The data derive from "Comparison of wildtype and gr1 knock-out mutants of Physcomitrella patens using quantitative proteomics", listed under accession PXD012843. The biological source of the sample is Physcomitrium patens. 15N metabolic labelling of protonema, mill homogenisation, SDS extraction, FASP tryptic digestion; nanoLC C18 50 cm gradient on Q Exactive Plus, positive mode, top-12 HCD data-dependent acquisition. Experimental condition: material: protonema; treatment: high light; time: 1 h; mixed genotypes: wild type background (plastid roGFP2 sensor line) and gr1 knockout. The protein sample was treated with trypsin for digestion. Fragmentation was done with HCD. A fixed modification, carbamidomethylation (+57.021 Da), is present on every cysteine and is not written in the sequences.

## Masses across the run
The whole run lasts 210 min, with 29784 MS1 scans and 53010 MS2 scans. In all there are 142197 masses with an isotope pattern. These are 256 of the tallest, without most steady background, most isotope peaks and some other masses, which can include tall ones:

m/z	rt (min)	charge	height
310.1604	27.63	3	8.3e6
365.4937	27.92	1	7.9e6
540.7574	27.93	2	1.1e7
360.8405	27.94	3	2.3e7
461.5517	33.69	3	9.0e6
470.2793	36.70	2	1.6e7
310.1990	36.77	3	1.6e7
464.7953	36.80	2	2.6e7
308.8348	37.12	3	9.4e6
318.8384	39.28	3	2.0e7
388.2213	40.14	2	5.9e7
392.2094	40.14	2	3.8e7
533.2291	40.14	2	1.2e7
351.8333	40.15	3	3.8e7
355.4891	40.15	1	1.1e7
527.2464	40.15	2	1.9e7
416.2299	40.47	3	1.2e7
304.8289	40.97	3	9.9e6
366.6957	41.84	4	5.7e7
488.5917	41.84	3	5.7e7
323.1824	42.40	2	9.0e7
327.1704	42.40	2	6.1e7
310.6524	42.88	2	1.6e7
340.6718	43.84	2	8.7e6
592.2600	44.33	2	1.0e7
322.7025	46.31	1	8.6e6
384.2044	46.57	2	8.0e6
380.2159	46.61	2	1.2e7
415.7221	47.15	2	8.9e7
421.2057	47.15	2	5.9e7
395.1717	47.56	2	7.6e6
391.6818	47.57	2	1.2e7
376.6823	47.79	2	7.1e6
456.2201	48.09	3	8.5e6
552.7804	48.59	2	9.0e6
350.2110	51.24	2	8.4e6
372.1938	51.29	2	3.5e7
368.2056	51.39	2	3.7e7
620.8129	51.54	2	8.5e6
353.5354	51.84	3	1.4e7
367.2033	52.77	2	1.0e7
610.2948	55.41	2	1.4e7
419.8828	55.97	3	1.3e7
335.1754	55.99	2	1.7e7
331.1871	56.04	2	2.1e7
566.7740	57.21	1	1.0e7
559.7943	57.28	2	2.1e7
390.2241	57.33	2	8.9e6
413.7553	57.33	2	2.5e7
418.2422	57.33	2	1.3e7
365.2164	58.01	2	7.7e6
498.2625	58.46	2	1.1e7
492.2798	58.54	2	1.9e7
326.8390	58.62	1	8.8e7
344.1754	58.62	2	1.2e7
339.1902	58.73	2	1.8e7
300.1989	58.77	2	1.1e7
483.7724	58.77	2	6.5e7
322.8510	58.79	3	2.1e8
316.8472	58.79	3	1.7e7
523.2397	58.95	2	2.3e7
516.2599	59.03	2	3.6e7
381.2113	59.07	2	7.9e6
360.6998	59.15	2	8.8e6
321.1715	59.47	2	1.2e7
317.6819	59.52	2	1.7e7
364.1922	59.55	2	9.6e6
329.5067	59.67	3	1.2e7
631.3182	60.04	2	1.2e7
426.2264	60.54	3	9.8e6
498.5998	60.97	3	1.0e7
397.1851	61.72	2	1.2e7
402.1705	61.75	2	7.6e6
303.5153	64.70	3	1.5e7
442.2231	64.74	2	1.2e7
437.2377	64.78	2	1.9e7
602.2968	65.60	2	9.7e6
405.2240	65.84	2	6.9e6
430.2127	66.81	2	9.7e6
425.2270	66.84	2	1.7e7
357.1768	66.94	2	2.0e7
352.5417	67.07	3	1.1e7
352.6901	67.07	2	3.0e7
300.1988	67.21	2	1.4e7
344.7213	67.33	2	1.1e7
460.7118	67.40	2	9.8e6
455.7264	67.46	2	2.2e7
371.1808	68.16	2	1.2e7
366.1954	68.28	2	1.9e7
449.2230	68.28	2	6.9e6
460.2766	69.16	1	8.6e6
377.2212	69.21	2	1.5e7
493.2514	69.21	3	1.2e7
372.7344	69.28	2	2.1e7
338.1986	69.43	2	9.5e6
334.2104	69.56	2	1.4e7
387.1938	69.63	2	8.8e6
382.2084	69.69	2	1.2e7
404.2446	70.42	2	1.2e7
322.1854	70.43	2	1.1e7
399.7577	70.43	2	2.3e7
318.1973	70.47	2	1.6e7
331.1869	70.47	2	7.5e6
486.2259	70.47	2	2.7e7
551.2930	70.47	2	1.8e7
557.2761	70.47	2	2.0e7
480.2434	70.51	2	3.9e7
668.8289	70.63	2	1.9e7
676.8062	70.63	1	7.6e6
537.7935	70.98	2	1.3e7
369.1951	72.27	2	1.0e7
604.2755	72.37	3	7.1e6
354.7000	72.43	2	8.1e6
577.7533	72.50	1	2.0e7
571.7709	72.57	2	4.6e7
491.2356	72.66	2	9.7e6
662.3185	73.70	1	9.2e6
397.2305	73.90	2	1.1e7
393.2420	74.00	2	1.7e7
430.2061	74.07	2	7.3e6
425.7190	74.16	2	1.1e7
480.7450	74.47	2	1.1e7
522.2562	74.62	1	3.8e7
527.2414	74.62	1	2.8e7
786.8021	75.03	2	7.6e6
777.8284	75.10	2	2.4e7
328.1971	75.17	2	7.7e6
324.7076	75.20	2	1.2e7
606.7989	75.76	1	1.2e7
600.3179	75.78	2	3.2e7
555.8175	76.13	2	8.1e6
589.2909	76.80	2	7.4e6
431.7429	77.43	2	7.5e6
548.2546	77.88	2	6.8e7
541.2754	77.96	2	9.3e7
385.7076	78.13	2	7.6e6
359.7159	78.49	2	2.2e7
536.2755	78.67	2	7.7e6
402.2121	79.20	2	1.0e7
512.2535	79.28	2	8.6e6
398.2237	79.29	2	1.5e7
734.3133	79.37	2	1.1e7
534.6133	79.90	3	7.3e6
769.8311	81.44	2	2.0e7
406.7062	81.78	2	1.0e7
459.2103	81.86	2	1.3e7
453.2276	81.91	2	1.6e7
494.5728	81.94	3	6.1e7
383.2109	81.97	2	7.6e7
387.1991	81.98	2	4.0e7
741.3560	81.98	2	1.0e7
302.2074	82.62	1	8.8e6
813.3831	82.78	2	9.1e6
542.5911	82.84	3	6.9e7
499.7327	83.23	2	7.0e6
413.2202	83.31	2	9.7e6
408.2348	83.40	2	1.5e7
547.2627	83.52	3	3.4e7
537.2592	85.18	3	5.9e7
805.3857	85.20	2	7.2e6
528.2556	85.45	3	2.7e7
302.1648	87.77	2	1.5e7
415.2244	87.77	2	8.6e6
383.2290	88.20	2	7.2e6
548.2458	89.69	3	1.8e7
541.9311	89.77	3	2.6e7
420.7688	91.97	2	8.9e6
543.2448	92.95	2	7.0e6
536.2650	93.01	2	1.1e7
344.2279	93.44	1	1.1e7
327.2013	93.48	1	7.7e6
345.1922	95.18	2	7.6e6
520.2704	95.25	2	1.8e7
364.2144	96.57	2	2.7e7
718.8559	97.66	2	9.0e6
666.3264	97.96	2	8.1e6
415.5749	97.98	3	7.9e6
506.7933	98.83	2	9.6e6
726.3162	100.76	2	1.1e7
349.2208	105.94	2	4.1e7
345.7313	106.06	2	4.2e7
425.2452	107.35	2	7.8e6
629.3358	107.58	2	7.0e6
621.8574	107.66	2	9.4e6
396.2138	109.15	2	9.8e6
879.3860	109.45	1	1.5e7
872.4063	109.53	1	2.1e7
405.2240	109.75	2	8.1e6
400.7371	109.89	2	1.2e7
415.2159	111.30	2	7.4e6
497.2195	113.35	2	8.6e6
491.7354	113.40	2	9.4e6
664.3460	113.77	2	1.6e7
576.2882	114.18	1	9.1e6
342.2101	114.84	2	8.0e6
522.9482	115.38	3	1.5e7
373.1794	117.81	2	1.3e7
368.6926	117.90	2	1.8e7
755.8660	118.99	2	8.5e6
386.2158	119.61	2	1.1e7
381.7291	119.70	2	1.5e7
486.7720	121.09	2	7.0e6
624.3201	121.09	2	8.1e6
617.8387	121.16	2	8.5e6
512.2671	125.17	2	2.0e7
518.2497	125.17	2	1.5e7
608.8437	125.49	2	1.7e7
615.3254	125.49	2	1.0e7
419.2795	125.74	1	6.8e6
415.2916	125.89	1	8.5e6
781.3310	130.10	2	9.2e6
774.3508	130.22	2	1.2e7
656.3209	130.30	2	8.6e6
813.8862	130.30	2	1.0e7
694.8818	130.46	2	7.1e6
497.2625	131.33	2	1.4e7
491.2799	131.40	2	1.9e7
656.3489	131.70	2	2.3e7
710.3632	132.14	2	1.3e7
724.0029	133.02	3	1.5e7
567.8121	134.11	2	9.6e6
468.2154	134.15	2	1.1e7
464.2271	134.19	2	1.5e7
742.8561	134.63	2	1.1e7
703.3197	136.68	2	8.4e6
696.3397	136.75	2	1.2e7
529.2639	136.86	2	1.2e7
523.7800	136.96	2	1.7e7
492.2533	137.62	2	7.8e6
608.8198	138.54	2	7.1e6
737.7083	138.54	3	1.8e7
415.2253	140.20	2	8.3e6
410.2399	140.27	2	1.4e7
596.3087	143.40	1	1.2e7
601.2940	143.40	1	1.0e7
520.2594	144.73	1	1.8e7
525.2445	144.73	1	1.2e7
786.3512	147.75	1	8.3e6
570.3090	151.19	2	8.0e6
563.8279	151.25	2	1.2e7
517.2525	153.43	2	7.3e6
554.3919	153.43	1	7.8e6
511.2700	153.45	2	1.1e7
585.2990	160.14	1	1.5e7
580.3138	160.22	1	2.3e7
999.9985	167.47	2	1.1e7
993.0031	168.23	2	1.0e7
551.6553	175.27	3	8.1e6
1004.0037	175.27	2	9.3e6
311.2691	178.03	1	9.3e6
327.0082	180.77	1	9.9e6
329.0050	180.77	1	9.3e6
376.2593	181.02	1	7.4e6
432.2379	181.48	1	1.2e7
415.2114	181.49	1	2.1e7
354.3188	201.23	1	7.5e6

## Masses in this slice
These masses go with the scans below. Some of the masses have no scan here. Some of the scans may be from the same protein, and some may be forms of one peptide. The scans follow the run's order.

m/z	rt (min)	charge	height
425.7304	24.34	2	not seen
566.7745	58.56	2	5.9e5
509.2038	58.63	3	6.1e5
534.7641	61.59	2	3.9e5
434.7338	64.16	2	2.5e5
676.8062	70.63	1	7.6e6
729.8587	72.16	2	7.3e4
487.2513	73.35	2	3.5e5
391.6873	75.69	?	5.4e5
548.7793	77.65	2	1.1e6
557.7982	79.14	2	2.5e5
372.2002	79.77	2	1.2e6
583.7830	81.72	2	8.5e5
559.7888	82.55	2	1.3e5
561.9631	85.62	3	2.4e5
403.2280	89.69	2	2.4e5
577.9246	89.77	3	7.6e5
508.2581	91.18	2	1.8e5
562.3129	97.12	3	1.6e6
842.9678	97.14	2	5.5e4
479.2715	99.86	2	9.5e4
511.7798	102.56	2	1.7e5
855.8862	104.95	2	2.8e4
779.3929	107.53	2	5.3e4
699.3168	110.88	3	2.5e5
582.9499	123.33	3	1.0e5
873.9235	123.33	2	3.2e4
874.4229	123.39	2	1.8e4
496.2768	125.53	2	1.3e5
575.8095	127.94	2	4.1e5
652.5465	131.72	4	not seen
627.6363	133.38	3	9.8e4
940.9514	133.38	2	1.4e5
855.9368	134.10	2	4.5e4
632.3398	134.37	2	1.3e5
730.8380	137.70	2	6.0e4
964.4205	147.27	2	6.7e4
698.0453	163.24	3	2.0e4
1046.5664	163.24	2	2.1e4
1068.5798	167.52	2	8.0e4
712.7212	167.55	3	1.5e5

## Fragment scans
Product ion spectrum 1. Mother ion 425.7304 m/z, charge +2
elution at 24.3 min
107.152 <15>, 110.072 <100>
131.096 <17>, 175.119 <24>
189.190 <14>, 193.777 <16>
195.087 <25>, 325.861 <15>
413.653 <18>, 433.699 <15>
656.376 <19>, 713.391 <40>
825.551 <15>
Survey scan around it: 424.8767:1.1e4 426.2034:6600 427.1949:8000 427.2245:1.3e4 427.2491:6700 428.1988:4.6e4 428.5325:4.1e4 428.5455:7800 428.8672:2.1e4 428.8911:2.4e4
What each peak is:
ion	m/z
y1 +R	175.119
y6	656.376
y7 +G	713.391
b2 +HG	195.087
imm. H	110.072
Proposed peptide: HGALAPER
P(correct): 75%
Runners-up: none of these (confidence 25%)
Source protein: Urease accessory protein G (LOC112276747, A0A2K1IHB8), if the peptide is right

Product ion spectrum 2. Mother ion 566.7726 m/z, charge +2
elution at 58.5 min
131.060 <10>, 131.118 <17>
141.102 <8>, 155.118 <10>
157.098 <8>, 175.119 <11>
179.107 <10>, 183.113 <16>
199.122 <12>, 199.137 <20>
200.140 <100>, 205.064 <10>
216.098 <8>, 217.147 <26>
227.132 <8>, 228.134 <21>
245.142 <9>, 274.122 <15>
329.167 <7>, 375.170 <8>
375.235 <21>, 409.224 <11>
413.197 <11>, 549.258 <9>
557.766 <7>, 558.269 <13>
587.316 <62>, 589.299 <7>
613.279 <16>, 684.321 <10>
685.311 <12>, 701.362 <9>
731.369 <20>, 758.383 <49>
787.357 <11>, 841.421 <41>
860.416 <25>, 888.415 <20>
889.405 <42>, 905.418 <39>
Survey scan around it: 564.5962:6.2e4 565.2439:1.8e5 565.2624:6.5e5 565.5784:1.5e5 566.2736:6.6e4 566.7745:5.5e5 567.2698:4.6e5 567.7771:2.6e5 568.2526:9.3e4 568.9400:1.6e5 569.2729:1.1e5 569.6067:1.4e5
What each peak is:
ion	m/z
y1 +R	175.119
y3 +LS	375.235
y5 +PD	587.316
y6 +N	701.362
y7 +G	758.383
y8 +M[Oxidation]	905.418
b2 +NI	228.134
b3 +M[Oxidation]	375.170
y8-CH4SO	841.421
a2	200.140
parent-H2O^2	557.766
parent-NH3^2	558.269
int M[Oxidation]G	205.064
Proposed peptide: NIM[Oxidation]GNPDLSR
P(correct): 99%
Source protein: a variant or close relative of Large ribosomal subunit protein uL4 C-terminal domain-containing protein (LOC112275957, A9RI50)

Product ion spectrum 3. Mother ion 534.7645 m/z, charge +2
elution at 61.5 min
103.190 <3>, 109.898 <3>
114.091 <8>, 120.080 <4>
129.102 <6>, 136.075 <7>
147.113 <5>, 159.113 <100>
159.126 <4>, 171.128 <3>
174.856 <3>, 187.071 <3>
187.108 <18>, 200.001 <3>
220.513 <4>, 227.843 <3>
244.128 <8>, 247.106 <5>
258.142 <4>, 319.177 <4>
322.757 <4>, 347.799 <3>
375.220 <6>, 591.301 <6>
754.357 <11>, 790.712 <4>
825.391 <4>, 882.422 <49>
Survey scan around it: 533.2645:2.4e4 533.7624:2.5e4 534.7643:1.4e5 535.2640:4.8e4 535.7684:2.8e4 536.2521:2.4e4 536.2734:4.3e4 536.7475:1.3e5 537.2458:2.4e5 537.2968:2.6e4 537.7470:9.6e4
What each peak is:
ion	m/z
y1 +K	147.113
y3 +VE	375.220
y5 +TD	591.301
y6 +Y	754.357
y7 +A	825.391
y8 +G	882.422
b2 +SV	187.108
b3 +G	244.128
y1-H2O	129.102
y2-H2O	258.142
a2	159.113
imm. Y	136.075
Proposed peptide: SVGAYTDVEK
P(correct): 99%
Source protein: a variant or close relative of Large ribosomal subunit protein uL4 C-terminal domain-containing protein (LOC112275957, A9RI50)

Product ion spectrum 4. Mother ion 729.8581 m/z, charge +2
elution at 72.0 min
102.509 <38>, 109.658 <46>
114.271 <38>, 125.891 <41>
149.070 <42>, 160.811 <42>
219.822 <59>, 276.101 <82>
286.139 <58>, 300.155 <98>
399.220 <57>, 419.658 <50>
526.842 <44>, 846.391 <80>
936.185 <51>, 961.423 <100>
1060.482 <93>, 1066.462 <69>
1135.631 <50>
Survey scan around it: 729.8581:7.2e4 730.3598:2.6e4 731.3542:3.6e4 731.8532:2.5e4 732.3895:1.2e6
What each peak is:
ion	m/z
y9	846.391
y10 +D	961.423
y11 +V	1060.482
b3 +IGE	300.155
b4 +V	399.220
int GEV	286.139
Proposed peptide: IGEVVDGPGNSADTK
P(correct): 90%
Source protein: Phospholipase A-2-activating protein (LOC112290545, A0A2K1JMQ7)

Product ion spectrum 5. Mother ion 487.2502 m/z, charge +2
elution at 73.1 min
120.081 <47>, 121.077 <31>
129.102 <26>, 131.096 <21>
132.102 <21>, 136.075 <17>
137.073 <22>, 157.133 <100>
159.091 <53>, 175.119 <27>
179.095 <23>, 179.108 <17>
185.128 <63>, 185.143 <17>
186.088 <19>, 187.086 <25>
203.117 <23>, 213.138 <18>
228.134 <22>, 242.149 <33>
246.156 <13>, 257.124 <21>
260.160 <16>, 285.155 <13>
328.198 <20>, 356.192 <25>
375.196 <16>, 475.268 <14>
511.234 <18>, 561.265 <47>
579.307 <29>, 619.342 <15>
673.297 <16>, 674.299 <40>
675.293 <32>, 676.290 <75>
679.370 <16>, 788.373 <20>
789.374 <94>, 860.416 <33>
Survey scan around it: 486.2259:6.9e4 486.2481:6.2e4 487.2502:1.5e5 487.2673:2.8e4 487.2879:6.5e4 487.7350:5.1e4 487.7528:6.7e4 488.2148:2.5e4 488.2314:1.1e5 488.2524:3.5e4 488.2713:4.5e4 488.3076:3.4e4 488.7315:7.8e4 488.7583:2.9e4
What each peak is:
ion	m/z
y1 +R	175.119
y2 +A	246.156
y3 +E	375.196
y5 +AD	561.265
y6 +D	676.290
y7 +I	789.374
y8 +A	860.416
b2 +LA	185.128
a2	157.133
Proposed peptide: LAIDADEAR
P(correct): 99%
Source protein: Importin subunit alpha (LOC112283446, A9THB2)

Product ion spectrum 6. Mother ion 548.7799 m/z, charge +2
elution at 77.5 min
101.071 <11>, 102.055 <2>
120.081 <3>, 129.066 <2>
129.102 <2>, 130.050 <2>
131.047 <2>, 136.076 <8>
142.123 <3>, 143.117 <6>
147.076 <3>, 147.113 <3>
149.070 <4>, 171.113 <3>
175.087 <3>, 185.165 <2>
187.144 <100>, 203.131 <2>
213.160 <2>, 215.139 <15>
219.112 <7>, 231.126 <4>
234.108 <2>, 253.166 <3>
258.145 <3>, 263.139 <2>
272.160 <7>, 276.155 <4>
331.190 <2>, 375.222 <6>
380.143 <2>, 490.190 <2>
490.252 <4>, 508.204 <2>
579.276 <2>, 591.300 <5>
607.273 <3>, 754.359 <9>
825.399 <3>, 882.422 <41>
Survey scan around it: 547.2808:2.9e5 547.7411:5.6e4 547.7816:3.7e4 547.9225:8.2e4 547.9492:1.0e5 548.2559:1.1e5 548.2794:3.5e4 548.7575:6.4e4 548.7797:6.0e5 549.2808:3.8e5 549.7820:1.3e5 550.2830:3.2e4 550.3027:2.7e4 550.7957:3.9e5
What each peak is:
ion	m/z
y1 +K	147.113
y2 +E	276.155
y3 +V	375.222
y4 +D	490.252
y5 +T	591.300
y6 +Y	754.359
y7 +A	825.399
y8 +G	882.422
b2 +TL	215.139
b3 +G	272.160
y1-H2O	129.102
y2-H2O	258.145
a2	187.144
int GA-CO	101.071
int GA	129.066
int LG-CO	143.117
int LG	171.113
int YTD	380.143
imm. E	102.055
imm. Y	136.076
Proposed peptide: TLGAYTDVEK
P(correct): 99%
Source protein: Large ribosomal subunit protein uL4 C-terminal domain-containing protein (LOC112275957, A9RI50)

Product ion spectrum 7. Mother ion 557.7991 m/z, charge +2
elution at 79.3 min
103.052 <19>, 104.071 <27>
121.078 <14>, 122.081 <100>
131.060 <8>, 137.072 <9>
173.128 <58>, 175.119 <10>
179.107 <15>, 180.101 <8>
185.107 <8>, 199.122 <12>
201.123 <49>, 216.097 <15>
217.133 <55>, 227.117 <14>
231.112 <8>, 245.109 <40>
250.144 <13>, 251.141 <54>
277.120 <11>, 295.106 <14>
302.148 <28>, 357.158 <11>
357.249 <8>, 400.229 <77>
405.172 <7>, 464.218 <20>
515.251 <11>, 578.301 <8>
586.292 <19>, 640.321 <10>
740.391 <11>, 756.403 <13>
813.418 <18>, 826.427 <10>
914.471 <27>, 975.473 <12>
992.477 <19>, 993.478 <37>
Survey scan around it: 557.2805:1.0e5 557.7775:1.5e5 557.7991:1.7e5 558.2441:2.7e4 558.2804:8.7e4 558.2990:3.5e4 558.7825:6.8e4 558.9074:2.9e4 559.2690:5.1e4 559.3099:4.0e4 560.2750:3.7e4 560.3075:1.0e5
What each peak is:
ion	m/z
y1 +R	175.119
y3 +PQ	400.229
y4 +D	515.251
y5 +A	586.292
y7 +GL	756.403
y8 +G	813.418
y9 +T	914.471
b2 +SL	201.123
a2	173.128
int TGG	216.097
Proposed peptide: SLTGGLADPQR
P(correct): 99%
Source protein: Uncharacterized protein (LOC112287866, A9TQZ0)

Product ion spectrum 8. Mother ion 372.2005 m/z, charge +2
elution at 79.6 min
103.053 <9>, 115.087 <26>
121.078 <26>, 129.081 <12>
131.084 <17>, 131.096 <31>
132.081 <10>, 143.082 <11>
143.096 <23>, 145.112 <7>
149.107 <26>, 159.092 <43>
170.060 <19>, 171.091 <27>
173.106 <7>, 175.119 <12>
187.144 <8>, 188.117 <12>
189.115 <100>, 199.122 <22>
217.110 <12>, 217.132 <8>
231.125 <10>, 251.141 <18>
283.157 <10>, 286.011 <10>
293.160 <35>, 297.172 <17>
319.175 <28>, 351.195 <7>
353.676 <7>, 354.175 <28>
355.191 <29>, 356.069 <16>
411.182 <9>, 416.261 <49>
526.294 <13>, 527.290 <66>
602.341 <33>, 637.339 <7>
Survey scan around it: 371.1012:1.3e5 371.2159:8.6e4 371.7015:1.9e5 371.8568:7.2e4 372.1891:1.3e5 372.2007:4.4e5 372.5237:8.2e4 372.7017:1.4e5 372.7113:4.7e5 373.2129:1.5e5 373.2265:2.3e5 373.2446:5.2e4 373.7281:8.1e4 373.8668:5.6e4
What each peak is: none
Proposed peptide: unassigned

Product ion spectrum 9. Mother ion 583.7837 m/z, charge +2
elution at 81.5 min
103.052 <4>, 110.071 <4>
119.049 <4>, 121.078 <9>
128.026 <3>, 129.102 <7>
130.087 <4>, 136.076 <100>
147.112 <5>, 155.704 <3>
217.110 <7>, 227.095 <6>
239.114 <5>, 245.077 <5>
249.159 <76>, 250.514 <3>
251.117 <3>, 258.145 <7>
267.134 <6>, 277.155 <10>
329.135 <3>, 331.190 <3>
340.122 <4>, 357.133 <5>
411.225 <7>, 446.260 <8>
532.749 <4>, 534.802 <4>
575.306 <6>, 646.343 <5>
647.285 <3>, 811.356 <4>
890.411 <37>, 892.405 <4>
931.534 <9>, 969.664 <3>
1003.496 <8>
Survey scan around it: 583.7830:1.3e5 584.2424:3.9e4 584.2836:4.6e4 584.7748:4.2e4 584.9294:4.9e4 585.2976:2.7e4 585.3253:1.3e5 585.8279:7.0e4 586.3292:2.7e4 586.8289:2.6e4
What each peak is:
ion	m/z
y1 +K	147.112
y4 +GLE	446.260
y5 +E	575.306
y6 +A	646.343
y8 +DE	890.411
y9 +I	1003.496
b2 +YI	277.155
y1-H2O	129.102
y1-NH3	130.087
y2-H2O	258.145
a2	249.159
int DE	245.077
imm. Y	136.076
Proposed peptide: YIDEAEGLEK
P(correct): 99%
Source protein: Importin subunit alpha (LOC112283446, A9THB2)

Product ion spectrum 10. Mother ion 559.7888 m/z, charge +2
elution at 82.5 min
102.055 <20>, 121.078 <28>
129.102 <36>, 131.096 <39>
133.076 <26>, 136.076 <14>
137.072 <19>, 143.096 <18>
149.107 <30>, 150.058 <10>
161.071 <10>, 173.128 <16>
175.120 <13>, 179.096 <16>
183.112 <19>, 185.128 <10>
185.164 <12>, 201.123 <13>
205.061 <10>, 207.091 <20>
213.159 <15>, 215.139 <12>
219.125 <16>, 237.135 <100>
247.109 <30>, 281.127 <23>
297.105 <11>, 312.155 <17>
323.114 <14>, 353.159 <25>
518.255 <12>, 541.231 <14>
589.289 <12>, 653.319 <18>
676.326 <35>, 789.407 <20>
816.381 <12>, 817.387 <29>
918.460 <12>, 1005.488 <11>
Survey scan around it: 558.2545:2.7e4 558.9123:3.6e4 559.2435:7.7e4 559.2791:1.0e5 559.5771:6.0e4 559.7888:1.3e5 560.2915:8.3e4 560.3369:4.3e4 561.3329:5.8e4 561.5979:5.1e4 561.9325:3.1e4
What each peak is:
ion	m/z
y1 +R	175.120
y4 +DEV	518.255
y5 +A	589.289
y6 +S	676.326
y7 +L	789.407
y8 +E	918.460
y9 +S	1005.488
b2 +LS	201.123
b2-H2O	183.112
b3-H2O	312.155
a2	173.128
imm. E	102.055
Proposed peptide: LSELSADEVR
P(correct): 99%
Source protein: histidinol dehydrogenase (LOC112277420, A0A7I4FI33)

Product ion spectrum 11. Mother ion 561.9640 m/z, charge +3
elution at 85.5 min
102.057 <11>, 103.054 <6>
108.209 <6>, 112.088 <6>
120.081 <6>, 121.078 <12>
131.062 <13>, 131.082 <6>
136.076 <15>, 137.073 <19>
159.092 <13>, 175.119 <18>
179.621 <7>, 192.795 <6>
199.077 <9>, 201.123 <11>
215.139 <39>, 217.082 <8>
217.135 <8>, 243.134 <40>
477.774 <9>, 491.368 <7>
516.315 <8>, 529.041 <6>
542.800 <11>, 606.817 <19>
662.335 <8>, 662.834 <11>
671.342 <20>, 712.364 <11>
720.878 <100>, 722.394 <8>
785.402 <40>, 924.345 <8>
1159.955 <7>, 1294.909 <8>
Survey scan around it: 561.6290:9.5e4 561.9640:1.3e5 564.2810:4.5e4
What each peak is:
ion	m/z
y1 +R	175.119
y4 +VIE	516.315
y8^2	477.774
y10^2 +EE	606.817
y11^2 +E	671.342
y12^2 +V	720.878
y13^2 +E	785.402
b2 +IE	243.134
y11-H2O^2	662.335
y11-NH3^2	662.834
y12-NH3^2	712.364
a2	215.139
imm. R-NH3	112.088
Proposed peptide: IEVEEERNPAVIER isolated at M+1
P(correct): 99%
Source protein: a variant or close relative of Proteasome subunit alpha type (LOC112293918, A9REG6)

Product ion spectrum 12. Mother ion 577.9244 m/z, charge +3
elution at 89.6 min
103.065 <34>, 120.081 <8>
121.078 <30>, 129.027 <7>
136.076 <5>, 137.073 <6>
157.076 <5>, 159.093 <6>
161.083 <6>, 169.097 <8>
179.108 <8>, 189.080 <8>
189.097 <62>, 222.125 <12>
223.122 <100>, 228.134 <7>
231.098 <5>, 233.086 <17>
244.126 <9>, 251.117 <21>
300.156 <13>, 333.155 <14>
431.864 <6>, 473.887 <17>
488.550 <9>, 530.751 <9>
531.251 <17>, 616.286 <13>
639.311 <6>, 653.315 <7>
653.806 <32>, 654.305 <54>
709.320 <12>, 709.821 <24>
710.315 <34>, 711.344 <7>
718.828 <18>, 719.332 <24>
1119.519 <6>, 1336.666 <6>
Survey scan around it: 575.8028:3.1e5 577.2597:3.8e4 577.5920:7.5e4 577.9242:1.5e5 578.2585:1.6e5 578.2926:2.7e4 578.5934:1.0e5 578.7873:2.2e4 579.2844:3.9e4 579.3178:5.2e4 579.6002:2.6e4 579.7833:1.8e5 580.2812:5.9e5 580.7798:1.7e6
What each peak is: none
Proposed peptide: not identified

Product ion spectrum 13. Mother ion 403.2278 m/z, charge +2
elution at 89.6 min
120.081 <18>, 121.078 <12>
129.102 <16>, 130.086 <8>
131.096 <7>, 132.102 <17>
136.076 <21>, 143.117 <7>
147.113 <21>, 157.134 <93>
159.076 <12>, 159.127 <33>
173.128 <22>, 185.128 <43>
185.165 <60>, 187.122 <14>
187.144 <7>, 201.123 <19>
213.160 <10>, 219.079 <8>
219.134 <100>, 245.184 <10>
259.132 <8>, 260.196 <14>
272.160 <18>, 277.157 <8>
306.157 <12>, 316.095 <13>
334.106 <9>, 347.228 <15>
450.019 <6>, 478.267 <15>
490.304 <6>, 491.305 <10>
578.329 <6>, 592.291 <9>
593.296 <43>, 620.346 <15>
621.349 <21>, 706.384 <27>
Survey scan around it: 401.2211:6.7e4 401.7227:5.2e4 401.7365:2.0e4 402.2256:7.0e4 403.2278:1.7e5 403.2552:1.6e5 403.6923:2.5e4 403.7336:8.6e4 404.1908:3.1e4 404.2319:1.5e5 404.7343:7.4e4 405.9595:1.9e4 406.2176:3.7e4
What each peak is:
ion	m/z
y1 +K	147.113
y2 +L	260.196
y3 +S	347.228
y4 +M	478.267
y5 +D	593.296
y6 +I	706.384
b2 +VI	213.160
y1-H2O	129.102
y1-NH3	130.086
a2	185.165
int DMS-H2O	316.095
int DMS	334.106
Proposed peptide: VIDMSLK
P(correct): 99%
Source protein: Cytochrome P450 (LOC112276049, A0A2K1II26)

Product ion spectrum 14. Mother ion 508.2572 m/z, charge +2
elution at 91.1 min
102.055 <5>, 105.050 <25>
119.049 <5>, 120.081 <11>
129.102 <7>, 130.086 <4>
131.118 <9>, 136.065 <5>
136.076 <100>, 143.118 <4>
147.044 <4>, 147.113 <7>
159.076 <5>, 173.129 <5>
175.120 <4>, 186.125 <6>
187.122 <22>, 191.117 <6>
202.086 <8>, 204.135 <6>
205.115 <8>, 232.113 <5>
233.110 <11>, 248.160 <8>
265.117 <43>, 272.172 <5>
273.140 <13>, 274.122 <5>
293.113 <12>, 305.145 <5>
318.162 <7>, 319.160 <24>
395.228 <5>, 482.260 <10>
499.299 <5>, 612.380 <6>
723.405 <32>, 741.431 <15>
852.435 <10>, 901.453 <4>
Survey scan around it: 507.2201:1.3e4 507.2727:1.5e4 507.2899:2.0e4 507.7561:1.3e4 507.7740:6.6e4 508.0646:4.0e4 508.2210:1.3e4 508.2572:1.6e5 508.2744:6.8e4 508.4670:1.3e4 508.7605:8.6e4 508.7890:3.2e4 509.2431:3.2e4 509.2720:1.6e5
What each peak is:
ion	m/z
y1 +K	147.113
y2 +T	248.160
y3 +F	395.228
y4 +S	482.260
y7 +GAI	723.405
b2 +YE	293.113
y1-H2O	129.102
y1-NH3	130.086
a2	265.117
imm. E	102.055
imm. F	120.081
imm. Y	136.076
Proposed peptide: YEGAISFTK
P(correct): 99%
Source protein: Thioredoxin domain-containing protein (LOC112276921, A0A2K1IFK9)

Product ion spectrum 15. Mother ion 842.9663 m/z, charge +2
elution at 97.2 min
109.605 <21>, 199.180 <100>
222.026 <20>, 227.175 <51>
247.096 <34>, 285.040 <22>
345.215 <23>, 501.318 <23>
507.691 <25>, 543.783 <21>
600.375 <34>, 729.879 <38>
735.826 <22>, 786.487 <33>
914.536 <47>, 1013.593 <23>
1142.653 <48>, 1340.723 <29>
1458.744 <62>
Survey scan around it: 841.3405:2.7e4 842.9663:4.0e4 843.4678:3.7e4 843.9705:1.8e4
What each peak is:
ion	m/z
y3 +PTK	345.215
y4 +R	501.318
y5 +V	600.375
y7 +SV	786.487
y8 +Q	914.536
y9 +V	1013.593
y10 +E	1142.653
y13 +NSD	1458.744
y13^2	729.879
b2 +II	227.175
b12	1340.723
a2	199.180
Proposed peptide: IINSDEVQSVVRPTK
P(correct): 99%
Source protein: Large ribosomal subunit protein uL4 C-terminal domain-containing protein (LOC112275957, A9RI50)

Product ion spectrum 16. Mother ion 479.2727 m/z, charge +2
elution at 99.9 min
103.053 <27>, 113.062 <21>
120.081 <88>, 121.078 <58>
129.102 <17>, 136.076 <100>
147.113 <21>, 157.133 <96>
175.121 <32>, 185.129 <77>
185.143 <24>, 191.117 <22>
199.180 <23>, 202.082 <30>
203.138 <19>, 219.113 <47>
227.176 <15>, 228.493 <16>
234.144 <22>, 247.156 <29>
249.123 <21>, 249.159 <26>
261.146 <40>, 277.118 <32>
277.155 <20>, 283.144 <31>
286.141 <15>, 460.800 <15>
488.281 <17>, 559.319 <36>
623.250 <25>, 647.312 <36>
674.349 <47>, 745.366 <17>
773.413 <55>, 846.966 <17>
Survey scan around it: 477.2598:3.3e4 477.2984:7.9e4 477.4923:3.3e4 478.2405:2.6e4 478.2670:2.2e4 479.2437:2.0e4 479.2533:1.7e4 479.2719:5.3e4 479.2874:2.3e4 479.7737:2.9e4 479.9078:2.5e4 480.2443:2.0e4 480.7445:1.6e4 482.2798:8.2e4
What each peak is:
ion	m/z
y1 +R	175.121
y4 +LEA	488.281
y5 +A	559.319
y6 +D	674.349
y7 +V	773.413
b2 +LA	185.129
a2	157.133
int AVD	286.141
Proposed peptide: LAVDALEAR
P(correct): 95%
Source protein: a variant or close relative of Importin subunit alpha (LOC112283446, A9THB2)

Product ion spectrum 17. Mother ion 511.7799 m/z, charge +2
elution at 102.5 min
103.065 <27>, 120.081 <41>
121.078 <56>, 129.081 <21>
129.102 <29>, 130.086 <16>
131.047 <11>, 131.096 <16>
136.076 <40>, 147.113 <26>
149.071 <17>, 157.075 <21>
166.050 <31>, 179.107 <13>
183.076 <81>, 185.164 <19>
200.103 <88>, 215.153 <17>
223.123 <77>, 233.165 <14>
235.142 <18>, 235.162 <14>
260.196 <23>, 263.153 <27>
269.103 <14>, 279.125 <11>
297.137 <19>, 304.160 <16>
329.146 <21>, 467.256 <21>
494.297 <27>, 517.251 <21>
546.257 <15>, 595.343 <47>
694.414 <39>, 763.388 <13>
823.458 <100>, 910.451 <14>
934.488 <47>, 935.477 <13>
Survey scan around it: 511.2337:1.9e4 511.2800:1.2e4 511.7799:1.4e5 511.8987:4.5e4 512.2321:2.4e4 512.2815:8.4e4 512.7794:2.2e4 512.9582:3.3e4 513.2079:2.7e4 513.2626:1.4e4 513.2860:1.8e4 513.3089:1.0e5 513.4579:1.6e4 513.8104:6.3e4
What each peak is:
ion	m/z
y1 +K	147.113
y2 +L	260.196
y4 +SF	494.297
y5 +T	595.343
y6 +V	694.414
y7 +E	823.458
b2 +AQ	200.103
b3 +E	329.146
y1-H2O	129.102
y1-NH3	130.086
y8-NH3	934.488
y8-H2O^2	467.256
b2-NH3	183.076
imm. F	120.081
Proposed peptide: AQEVTSFLK
P(correct): 99%
Source protein: Photosystem I reaction center subunit V, chloroplastic (LOC112292701, A0A2K1JC42)

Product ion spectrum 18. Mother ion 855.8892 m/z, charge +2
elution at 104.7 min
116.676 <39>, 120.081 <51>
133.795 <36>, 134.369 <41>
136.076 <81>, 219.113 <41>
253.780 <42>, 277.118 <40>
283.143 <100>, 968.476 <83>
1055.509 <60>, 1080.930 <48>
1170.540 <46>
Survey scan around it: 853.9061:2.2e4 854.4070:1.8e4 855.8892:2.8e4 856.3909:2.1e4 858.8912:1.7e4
What each peak is:
ion	m/z
y9	968.476
y10 +S	1055.509
y11 +D	1170.540
a2	283.143
int FE	277.118
imm. F	120.081
imm. Y	136.076
Proposed peptide: YFETDSPQDVEGAPR
P(correct): 60%
Runners-up: none of these (confidence 40%)
Source protein: a variant or close relative of coproporphyrinogen oxidase (LOC112275085, A9RJD1), if the peptide is right

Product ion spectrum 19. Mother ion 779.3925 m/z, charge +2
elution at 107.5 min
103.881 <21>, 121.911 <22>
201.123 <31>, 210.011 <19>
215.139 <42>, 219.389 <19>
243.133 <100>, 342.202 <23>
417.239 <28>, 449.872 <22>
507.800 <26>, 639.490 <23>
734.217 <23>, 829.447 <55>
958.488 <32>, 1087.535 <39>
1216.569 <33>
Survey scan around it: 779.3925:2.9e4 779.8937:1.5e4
What each peak is:
ion	m/z
y3 +IER	417.239
y8	829.447
y9 +E	958.488
y10 +E	1087.535
y11 +E	1216.569
b2 +LE	243.133
b3 +V	342.202
a2	215.139
Proposed peptide: LEVEEEGNAAVIER
P(correct): 90%
Source protein: Proteasome subunit alpha type (LOC112293918, A9REG6)

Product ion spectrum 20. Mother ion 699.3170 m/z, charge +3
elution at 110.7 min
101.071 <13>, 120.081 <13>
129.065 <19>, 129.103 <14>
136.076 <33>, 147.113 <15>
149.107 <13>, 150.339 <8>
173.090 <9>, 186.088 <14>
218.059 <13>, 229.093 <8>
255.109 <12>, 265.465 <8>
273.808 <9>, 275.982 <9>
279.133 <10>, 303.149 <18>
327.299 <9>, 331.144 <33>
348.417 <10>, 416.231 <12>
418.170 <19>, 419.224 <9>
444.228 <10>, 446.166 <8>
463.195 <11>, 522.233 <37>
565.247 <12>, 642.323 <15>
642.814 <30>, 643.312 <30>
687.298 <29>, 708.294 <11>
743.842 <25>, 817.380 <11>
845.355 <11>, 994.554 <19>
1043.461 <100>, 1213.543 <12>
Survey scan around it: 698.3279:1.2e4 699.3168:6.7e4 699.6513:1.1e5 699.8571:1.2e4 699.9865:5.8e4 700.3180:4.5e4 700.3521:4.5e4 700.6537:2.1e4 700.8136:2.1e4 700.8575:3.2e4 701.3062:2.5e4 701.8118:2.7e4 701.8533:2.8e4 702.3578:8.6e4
What each peak is:
ion	m/z
y1 +K	147.113
y4 +SGQ	419.224
y6 +CE	708.294
y7 +H	845.355
y9 +PT	1043.461
y9^2	522.233
y11 +GI	1213.543
y12^2 +C	687.298
y13^2 +I	743.842
y14^2 +F	817.380
b2 +AG	129.065
b3 +G	186.088
b5 +NY	463.195
y1-H2O	129.103
b5-NH3	446.166
a2	101.071
int CG	218.059
int GGN	229.093
int ICG	331.144
int ICGI	444.228
imm. F	120.081
imm. Y	136.076
Proposed peptide: AGGNYFICGIPTHCESGQK
P(correct): 99%
Source protein: Phytocyanin domain-containing protein (LOC112281611, A0A2K1KMZ0)

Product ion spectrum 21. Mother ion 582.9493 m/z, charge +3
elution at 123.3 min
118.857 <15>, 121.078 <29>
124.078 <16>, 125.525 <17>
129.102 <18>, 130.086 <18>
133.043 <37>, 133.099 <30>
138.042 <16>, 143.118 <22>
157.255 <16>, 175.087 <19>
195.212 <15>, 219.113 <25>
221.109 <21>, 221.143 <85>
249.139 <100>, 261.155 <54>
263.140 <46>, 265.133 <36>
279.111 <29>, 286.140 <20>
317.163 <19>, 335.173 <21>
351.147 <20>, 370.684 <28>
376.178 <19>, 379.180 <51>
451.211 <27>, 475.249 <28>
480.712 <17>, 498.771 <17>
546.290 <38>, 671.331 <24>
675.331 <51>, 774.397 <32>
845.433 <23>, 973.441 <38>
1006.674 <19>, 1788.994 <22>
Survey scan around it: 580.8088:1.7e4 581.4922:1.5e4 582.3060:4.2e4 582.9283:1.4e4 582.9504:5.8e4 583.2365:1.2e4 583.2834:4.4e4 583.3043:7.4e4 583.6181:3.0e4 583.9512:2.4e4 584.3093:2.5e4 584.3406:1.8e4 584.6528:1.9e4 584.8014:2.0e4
What each peak is:
ion	m/z
y3 +GGK	261.155
y4 +D	376.178
y5 +V	475.249
y6 +A	546.290
y7 +E	675.331
y8 +V	774.397
y9 +A	845.433
b6	671.331
b9 +CAA	973.441
y1-H2O	129.102
y1-NH3	130.086
y6-NH3^2	265.133
int AVD	286.140
imm. C(cam)	133.043
Proposed peptide: KAQDDICAAVEAVDGGK
P(correct): 99%
Source protein: coproporphyrinogen oxidase (LOC112275085, A9RJD1)

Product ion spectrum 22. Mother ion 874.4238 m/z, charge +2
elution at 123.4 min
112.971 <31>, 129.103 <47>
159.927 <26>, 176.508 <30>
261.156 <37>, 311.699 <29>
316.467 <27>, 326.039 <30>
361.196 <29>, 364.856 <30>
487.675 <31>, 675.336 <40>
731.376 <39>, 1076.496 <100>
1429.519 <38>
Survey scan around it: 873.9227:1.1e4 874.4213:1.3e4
What each peak is:
ion	m/z
y3 +GGK	261.156
y7	675.336
y11	1076.496
y1-H2O	129.103
Proposed peptide: KAQDDICAAVEAVDGGK isolated at M+1
P(correct): 60%
Runners-up: none of these (confidence 40%)
Source protein: coproporphyrinogen oxidase (LOC112275085, A9RJD1), if the peptide is right

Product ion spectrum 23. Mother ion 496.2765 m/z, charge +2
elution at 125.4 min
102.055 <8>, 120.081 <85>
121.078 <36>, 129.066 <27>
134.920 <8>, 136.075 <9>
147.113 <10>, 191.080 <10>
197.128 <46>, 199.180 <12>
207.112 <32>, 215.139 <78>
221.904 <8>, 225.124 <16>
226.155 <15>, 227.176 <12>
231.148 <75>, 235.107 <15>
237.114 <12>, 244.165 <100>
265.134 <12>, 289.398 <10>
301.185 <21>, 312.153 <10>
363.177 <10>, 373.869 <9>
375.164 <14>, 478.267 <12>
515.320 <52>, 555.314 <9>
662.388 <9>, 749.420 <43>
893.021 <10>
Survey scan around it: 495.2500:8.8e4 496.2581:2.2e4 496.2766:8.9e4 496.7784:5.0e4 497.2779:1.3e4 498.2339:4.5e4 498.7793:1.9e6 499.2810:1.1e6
What each peak is:
ion	m/z
y1 +K	147.113
y2 +P	244.165
y5 +SAL	515.320
y6 +F	662.388
y7 +S	749.420
y2-H2O	226.155
b2-H2O	225.124
b3-H2O	312.153
a1	102.055
a2	215.139
int SF-CO	207.112
int SF	235.107
imm. F	120.081
Proposed peptide: EISFSALPK
P(correct): 99%
Source protein: Uncharacterized protein (LOC112287866, A9TQZ0)

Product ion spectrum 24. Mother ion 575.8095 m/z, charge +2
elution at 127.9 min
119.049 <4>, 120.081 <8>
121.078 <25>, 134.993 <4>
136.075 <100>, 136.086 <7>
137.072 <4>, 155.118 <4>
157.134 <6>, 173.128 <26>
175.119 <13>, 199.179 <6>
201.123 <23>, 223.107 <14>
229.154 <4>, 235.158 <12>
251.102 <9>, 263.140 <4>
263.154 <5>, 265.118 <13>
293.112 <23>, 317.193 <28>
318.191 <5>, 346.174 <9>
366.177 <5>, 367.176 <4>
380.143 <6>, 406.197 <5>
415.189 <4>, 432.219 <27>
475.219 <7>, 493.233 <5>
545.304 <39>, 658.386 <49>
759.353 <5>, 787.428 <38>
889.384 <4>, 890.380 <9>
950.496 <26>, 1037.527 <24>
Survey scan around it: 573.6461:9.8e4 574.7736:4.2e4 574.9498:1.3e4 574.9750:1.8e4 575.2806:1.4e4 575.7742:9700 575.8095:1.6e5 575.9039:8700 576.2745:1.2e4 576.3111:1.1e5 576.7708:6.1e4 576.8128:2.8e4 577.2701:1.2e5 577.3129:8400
What each peak is:
ion	m/z
y1 +R	175.119
y3 +AA	317.193
y4 +D	432.219
y5 +I	545.304
y6 +L	658.386
y7 +E	787.428
y8 +Y	950.496
y9 +S	1037.527
b2 +LS	201.123
b4 +YE	493.233
y4-NH3	415.189
b3-H2O	346.174
b4-H2O	475.219
a2	173.128
int SY-CO	223.107
int SY	251.102
int YE-CO	265.118
int YE	293.112
int SYE	380.143
int YEL	406.197
imm. Y	136.075
Proposed peptide: LSYELIDAAR
P(correct): 99%
Source protein: Small ribosomal subunit protein uS7c (rps7, Q6YXS0)

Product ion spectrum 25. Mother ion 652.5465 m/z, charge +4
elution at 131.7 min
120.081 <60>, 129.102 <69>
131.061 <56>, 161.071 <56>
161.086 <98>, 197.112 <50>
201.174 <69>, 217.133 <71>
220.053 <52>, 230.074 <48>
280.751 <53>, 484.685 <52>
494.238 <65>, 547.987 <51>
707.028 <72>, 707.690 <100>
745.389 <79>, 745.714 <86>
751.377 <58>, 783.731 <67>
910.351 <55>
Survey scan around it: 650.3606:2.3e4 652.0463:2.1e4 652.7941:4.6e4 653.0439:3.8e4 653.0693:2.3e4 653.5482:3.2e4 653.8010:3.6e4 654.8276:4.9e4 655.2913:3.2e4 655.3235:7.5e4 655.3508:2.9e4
What each peak is: none
Proposed peptide: no confident match

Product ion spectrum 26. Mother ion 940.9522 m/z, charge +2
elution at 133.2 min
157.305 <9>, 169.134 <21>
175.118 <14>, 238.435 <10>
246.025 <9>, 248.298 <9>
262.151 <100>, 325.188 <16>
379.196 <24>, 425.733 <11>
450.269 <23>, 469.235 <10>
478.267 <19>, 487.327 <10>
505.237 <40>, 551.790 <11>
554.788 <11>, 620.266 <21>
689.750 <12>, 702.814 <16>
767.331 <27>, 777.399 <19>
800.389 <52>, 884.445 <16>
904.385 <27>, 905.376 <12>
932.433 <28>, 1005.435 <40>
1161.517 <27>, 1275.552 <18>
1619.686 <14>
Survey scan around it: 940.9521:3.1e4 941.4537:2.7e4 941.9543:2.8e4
What each peak is:
ion	m/z
y1 +R	175.118
y2 +S	262.151
y5 +AGD	505.237
y6 +D	620.266
y7 +F	767.331
y8 +H	904.385
y9 +T	1005.435
y11 +GV	1161.517
y12 +N	1275.552
y15^2 +PVQ	800.389
b4	379.196
b5 +V	478.267
b8 +QNG	777.399
a5	450.269
parent-NH3^2	932.433
int PVQ	325.188
Proposed peptide: [Gln->pyro-Glu]-QGLPVQNGVTHFDAGDSR
P(correct): 99%
Source protein: Photosystem I reaction center subunit V, chloroplastic (LOC112292701, A0A2K1JC42)

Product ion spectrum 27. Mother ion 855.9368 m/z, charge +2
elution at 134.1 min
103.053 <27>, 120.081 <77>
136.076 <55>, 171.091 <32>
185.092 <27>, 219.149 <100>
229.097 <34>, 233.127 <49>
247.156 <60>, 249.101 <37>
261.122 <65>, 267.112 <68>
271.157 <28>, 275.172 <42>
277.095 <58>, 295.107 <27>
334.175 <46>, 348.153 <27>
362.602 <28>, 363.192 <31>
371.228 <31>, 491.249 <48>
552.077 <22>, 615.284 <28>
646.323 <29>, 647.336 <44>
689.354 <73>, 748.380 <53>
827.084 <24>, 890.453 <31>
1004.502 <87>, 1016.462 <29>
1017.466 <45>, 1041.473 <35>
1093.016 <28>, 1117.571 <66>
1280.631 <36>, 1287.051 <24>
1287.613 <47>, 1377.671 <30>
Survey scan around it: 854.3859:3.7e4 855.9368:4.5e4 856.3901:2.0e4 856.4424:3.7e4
What each peak is:
ion	m/z
y2 +QK	275.172
y4 +TD	491.249
y6 +GV	647.336
y7 +T	748.380
y9 +AA	890.453
y10 +N	1004.502
y11 +L	1117.571
y12 +Y	1280.631
y13^2 +P	689.354
b3 +FVS	334.175
a2	219.149
int SP	185.092
int PY-CO	233.127
int PY	261.122
int SPY	348.153
imm. F	120.081
imm. Y	136.076
Proposed peptide: FVSPYLNAATGVTDQK
P(correct): 99%
Source protein: HVA22-like protein (LOC112290511, A9U1L1)

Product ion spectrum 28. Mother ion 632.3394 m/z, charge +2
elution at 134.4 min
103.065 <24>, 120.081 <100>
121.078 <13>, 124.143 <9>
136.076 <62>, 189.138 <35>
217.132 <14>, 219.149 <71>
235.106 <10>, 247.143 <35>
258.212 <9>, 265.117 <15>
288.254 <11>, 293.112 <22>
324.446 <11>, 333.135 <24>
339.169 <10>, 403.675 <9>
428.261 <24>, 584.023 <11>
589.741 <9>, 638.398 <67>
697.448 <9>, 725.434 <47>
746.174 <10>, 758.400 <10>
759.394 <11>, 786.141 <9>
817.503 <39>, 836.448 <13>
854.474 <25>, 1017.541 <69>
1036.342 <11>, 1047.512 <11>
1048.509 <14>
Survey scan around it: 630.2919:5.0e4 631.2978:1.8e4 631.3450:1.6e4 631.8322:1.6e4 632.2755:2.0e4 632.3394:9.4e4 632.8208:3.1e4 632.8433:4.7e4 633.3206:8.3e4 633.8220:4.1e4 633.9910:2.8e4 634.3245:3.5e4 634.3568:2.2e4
What each peak is:
ion	m/z
y4	428.261
y6 +PL	638.398
y7 +S	725.434
y8 +E	854.474
y9 +Y	1017.541
b2 +FV	247.143
a2	219.149
int YE-CO	265.117
int YE	293.112
imm. F	120.081
imm. Y	136.076
Proposed peptide: FVYESPLPVGR
P(correct): 99%
Source protein: Proteasome subunit alpha type (LOC112293918, A9REG6)

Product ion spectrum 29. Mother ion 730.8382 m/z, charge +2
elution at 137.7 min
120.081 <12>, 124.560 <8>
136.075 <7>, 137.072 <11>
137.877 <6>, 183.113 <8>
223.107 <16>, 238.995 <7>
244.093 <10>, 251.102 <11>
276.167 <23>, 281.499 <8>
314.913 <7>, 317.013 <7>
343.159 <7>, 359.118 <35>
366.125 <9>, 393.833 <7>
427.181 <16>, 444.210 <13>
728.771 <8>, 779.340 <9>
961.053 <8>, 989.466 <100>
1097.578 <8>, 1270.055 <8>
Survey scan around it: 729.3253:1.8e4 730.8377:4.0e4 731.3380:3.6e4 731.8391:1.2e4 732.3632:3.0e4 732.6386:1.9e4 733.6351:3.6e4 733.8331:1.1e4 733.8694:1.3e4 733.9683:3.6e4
What each peak is:
ion	m/z
y2 +TR	276.167
y6	779.340
y8 +PL	989.466
b3 +GGE	244.093
b4 +D	359.118
Proposed peptide: GGEDIPLSWDDTR
P(correct): 90%
Source protein: Cytochrome P450 (LOC112276049, A0A2K1II26)

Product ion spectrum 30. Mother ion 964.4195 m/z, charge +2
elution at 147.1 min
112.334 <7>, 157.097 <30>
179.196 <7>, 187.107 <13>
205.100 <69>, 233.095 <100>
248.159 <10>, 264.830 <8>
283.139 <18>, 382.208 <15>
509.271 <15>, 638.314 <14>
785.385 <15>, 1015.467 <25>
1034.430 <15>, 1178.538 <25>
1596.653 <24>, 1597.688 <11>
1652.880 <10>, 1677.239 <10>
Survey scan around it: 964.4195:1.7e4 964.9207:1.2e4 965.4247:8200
What each peak is:
ion	m/z
y2 +TK	248.159
y4 +NF	509.271
y5 +E	638.314
y6 +F	785.385
y8 +TE	1015.467
y9 +Y	1178.538
y13	1596.653
b2 +TM	233.095
a2	205.100
int VS	187.107
Proposed peptide: TMVSDSEYTEFENFTK
P(correct): 99%
Source protein: Large ribosomal subunit protein uL4 C-terminal domain-containing protein (LOC112275957, A9RI50)

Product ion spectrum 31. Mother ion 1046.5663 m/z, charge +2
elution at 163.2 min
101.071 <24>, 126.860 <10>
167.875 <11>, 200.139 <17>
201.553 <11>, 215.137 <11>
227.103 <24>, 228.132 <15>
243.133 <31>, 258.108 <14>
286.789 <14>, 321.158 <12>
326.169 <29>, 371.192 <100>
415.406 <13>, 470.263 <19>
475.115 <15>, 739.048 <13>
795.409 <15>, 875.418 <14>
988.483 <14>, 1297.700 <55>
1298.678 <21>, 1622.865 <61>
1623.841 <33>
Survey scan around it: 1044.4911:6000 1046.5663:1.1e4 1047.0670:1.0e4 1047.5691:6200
What each peak is:
ion	m/z
y9	875.418
y10 +L	988.483
y13 +PLV	1297.700
y16 +PEV	1622.865
b2 +IE	243.133
b3 +Q	371.192
b4 +V	470.263
a2	215.137
int QV-CO	200.139
int PE	227.103
int QV	228.132
int EQ	258.108
int VPE	326.169
imm. Q	101.071
Proposed peptide: IEQVPEVPLVLGDGAEGIEK
P(correct): 90%
Source protein: a variant or close relative of Large ribosomal subunit protein uL4 C-terminal domain-containing protein (LOC112275957, A9RI50)

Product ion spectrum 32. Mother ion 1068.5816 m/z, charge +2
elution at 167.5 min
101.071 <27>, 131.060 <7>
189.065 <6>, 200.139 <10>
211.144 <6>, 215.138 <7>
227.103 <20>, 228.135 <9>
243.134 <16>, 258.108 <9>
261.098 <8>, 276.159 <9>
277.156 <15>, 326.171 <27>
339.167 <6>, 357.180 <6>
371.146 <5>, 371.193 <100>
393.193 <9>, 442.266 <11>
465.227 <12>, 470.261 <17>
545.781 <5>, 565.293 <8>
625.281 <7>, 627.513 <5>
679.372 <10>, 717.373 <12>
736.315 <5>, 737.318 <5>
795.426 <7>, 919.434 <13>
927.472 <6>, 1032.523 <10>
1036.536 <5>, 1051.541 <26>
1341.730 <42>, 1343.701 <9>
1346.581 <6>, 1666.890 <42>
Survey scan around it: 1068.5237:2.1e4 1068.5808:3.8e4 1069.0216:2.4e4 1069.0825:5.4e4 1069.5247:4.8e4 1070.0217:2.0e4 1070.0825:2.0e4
What each peak is:
ion	m/z
y2 +EK	276.159
y7	717.373
y9 +SD	919.434
y10 +L	1032.523
y13 +PLV	1341.730
y16 +PEV	1666.890
b2 +IE	243.134
b3 +Q	371.193
b4 +V	470.261
b7 +PEV	795.426
y4-H2O	442.266
a2	215.138
int QV-CO	200.139
int PL	211.144
int PE	227.103
int QV	228.135
int EQ	258.108
int VPE	326.171
int EQV-H2O	339.167
int EQV	357.180
imm. Q	101.071
Proposed peptide: IEQVPEVPLVLSDGAEAIEK
P(correct): 90%
Source protein: Large ribosomal subunit protein uL4 C-terminal domain-containing protein (LOC112275957, A9RI50)

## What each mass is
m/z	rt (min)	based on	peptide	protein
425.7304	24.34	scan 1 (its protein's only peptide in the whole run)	HGALAPER (uncertain)	Urease accessory protein G (A0A2K1IHB8), if the peptide is right (rests on one peptide)
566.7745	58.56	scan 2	NIM[Oxidation]GNPDLSR	a variant or close relative of Large ribosomal subunit protein uL4 C-terminal domain-containing protein (A9RI50)
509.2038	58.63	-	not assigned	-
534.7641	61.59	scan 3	SVGAYTDVEK	a variant or close relative of Large ribosomal subunit protein uL4 C-terminal domain-containing protein (A9RI50)
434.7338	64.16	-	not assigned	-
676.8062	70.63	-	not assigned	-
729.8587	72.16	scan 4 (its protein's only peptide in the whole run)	IGEVVDGPGNSADTK	Phospholipase A-2-activating protein (A0A2K1JMQ7) (rests on one peptide)
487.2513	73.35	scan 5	LAIDADEAR	Importin subunit alpha (A9THB2)
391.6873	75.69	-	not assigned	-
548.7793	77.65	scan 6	TLGAYTDVEK	Large ribosomal subunit protein uL4 C-terminal domain-containing protein (A9RI50)
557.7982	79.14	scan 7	SLTGGLADPQR	Uncharacterized protein (A9TQZ0)
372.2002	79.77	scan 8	not assigned	-
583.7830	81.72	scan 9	YIDEAEGLEK	Importin subunit alpha (A9THB2)
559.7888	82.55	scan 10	LSELSADEVR	histidinol dehydrogenase (A0A7I4FI33)
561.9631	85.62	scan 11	IEVEEERNPAVIER isolated at M+1	a variant or close relative of Proteasome subunit alpha type (A9REG6)
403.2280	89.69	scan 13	VIDMSLK	Cytochrome P450 (A0A2K1II26)
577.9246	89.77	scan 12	not assigned	-
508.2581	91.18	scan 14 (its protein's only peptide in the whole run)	YEGAISFTK	Thioredoxin domain-containing protein (A0A2K1IFK9) (rests on one peptide)
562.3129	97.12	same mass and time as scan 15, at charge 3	IINSDEVQSVVRPTK	Large ribosomal subunit protein uL4 C-terminal domain-containing protein (A9RI50)
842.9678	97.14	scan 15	IINSDEVQSVVRPTK	Large ribosomal subunit protein uL4 C-terminal domain-containing protein (A9RI50)
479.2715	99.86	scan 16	LAVDALEAR	a variant or close relative of Importin subunit alpha (A9THB2)
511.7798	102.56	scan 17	AQEVTSFLK	Photosystem I reaction center subunit V, chloroplastic (A0A2K1JC42)
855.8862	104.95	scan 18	YFETDSPQDVEGAPR (uncertain)	a variant or close relative of coproporphyrinogen oxidase (A9RJD1), if the peptide is right
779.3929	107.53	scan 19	LEVEEEGNAAVIER	Proteasome subunit alpha type (A9REG6)
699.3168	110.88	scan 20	AGGNYFICGIPTHCESGQK	Phytocyanin domain-containing protein (A0A2K1KMZ0)
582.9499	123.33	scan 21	KAQDDICAAVEAVDGGK	coproporphyrinogen oxidase (A9RJD1)
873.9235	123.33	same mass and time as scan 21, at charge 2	KAQDDICAAVEAVDGGK	coproporphyrinogen oxidase (A9RJD1)
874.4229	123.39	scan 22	KAQDDICAAVEAVDGGK isolated at M+1 (uncertain)	coproporphyrinogen oxidase (A9RJD1), if the peptide is right
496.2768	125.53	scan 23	EISFSALPK	Uncharacterized protein (A9TQZ0)
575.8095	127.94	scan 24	LSYELIDAAR	rps7
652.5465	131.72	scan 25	not assigned	-
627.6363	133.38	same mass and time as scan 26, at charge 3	[Gln->pyro-Glu]-QGLPVQNGVTHFDAGDSR	Photosystem I reaction center subunit V, chloroplastic (A0A2K1JC42)
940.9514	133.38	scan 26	[Gln->pyro-Glu]-QGLPVQNGVTHFDAGDSR	Photosystem I reaction center subunit V, chloroplastic (A0A2K1JC42)
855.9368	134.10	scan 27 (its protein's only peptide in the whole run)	FVSPYLNAATGVTDQK	HVA22-like protein (A9U1L1) (rests on one peptide)
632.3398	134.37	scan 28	FVYESPLPVGR	Proteasome subunit alpha type (A9REG6)
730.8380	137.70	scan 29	GGEDIPLSWDDTR	Cytochrome P450 (A0A2K1II26)
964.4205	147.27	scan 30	TMVSDSEYTEFENFTK	Large ribosomal subunit protein uL4 C-terminal domain-containing protein (A9RI50)
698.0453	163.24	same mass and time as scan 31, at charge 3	IEQVPEVPLVLGDGAEGIEK	a variant or close relative of Large ribosomal subunit protein uL4 C-terminal domain-containing protein (A9RI50)
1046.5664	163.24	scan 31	IEQVPEVPLVLGDGAEGIEK	a variant or close relative of Large ribosomal subunit protein uL4 C-terminal domain-containing protein (A9RI50)
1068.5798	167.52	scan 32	IEQVPEVPLVLSDGAEAIEK	Large ribosomal subunit protein uL4 C-terminal domain-containing protein (A9RI50)
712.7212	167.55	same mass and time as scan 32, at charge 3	IEQVPEVPLVLSDGAEAIEK	Large ribosomal subunit protein uL4 C-terminal domain-containing protein (A9RI50)

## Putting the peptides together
- Scans 2, 3, 6, 15, 30, 31 and 32: 7 peptides of Large ribosomal subunit protein uL4 C-terminal domain-containing protein (LOC112275957, A9RI50) or of its close relatives.
- Scans 5, 9 and 16: 3 peptides of Importin subunit alpha (LOC112283446, A9THB2) or of its close relatives.
- Scans 7 and 23: 2 peptides of Uncharacterized protein (LOC112287866, A9TQZ0). These scans cover residues 83-93 and 367-375 of its 451 residues.
- Scans 11, 19 and 28: 3 peptides of Proteasome subunit alpha type (LOC112293918, A9REG6) or of its close relatives.
- Scans 13 and 29: 2 peptides of Cytochrome P450 (LOC112276049, A0A2K1II26). These scans cover residues 252-258 and 343-355 of its 498 residues.
- Scans 17 and 26: 2 peptides of Photosystem I reaction center subunit V, chloroplastic (LOC112292701, A0A2K1JC42). These scans cover residues 91-117 of its 155 residues.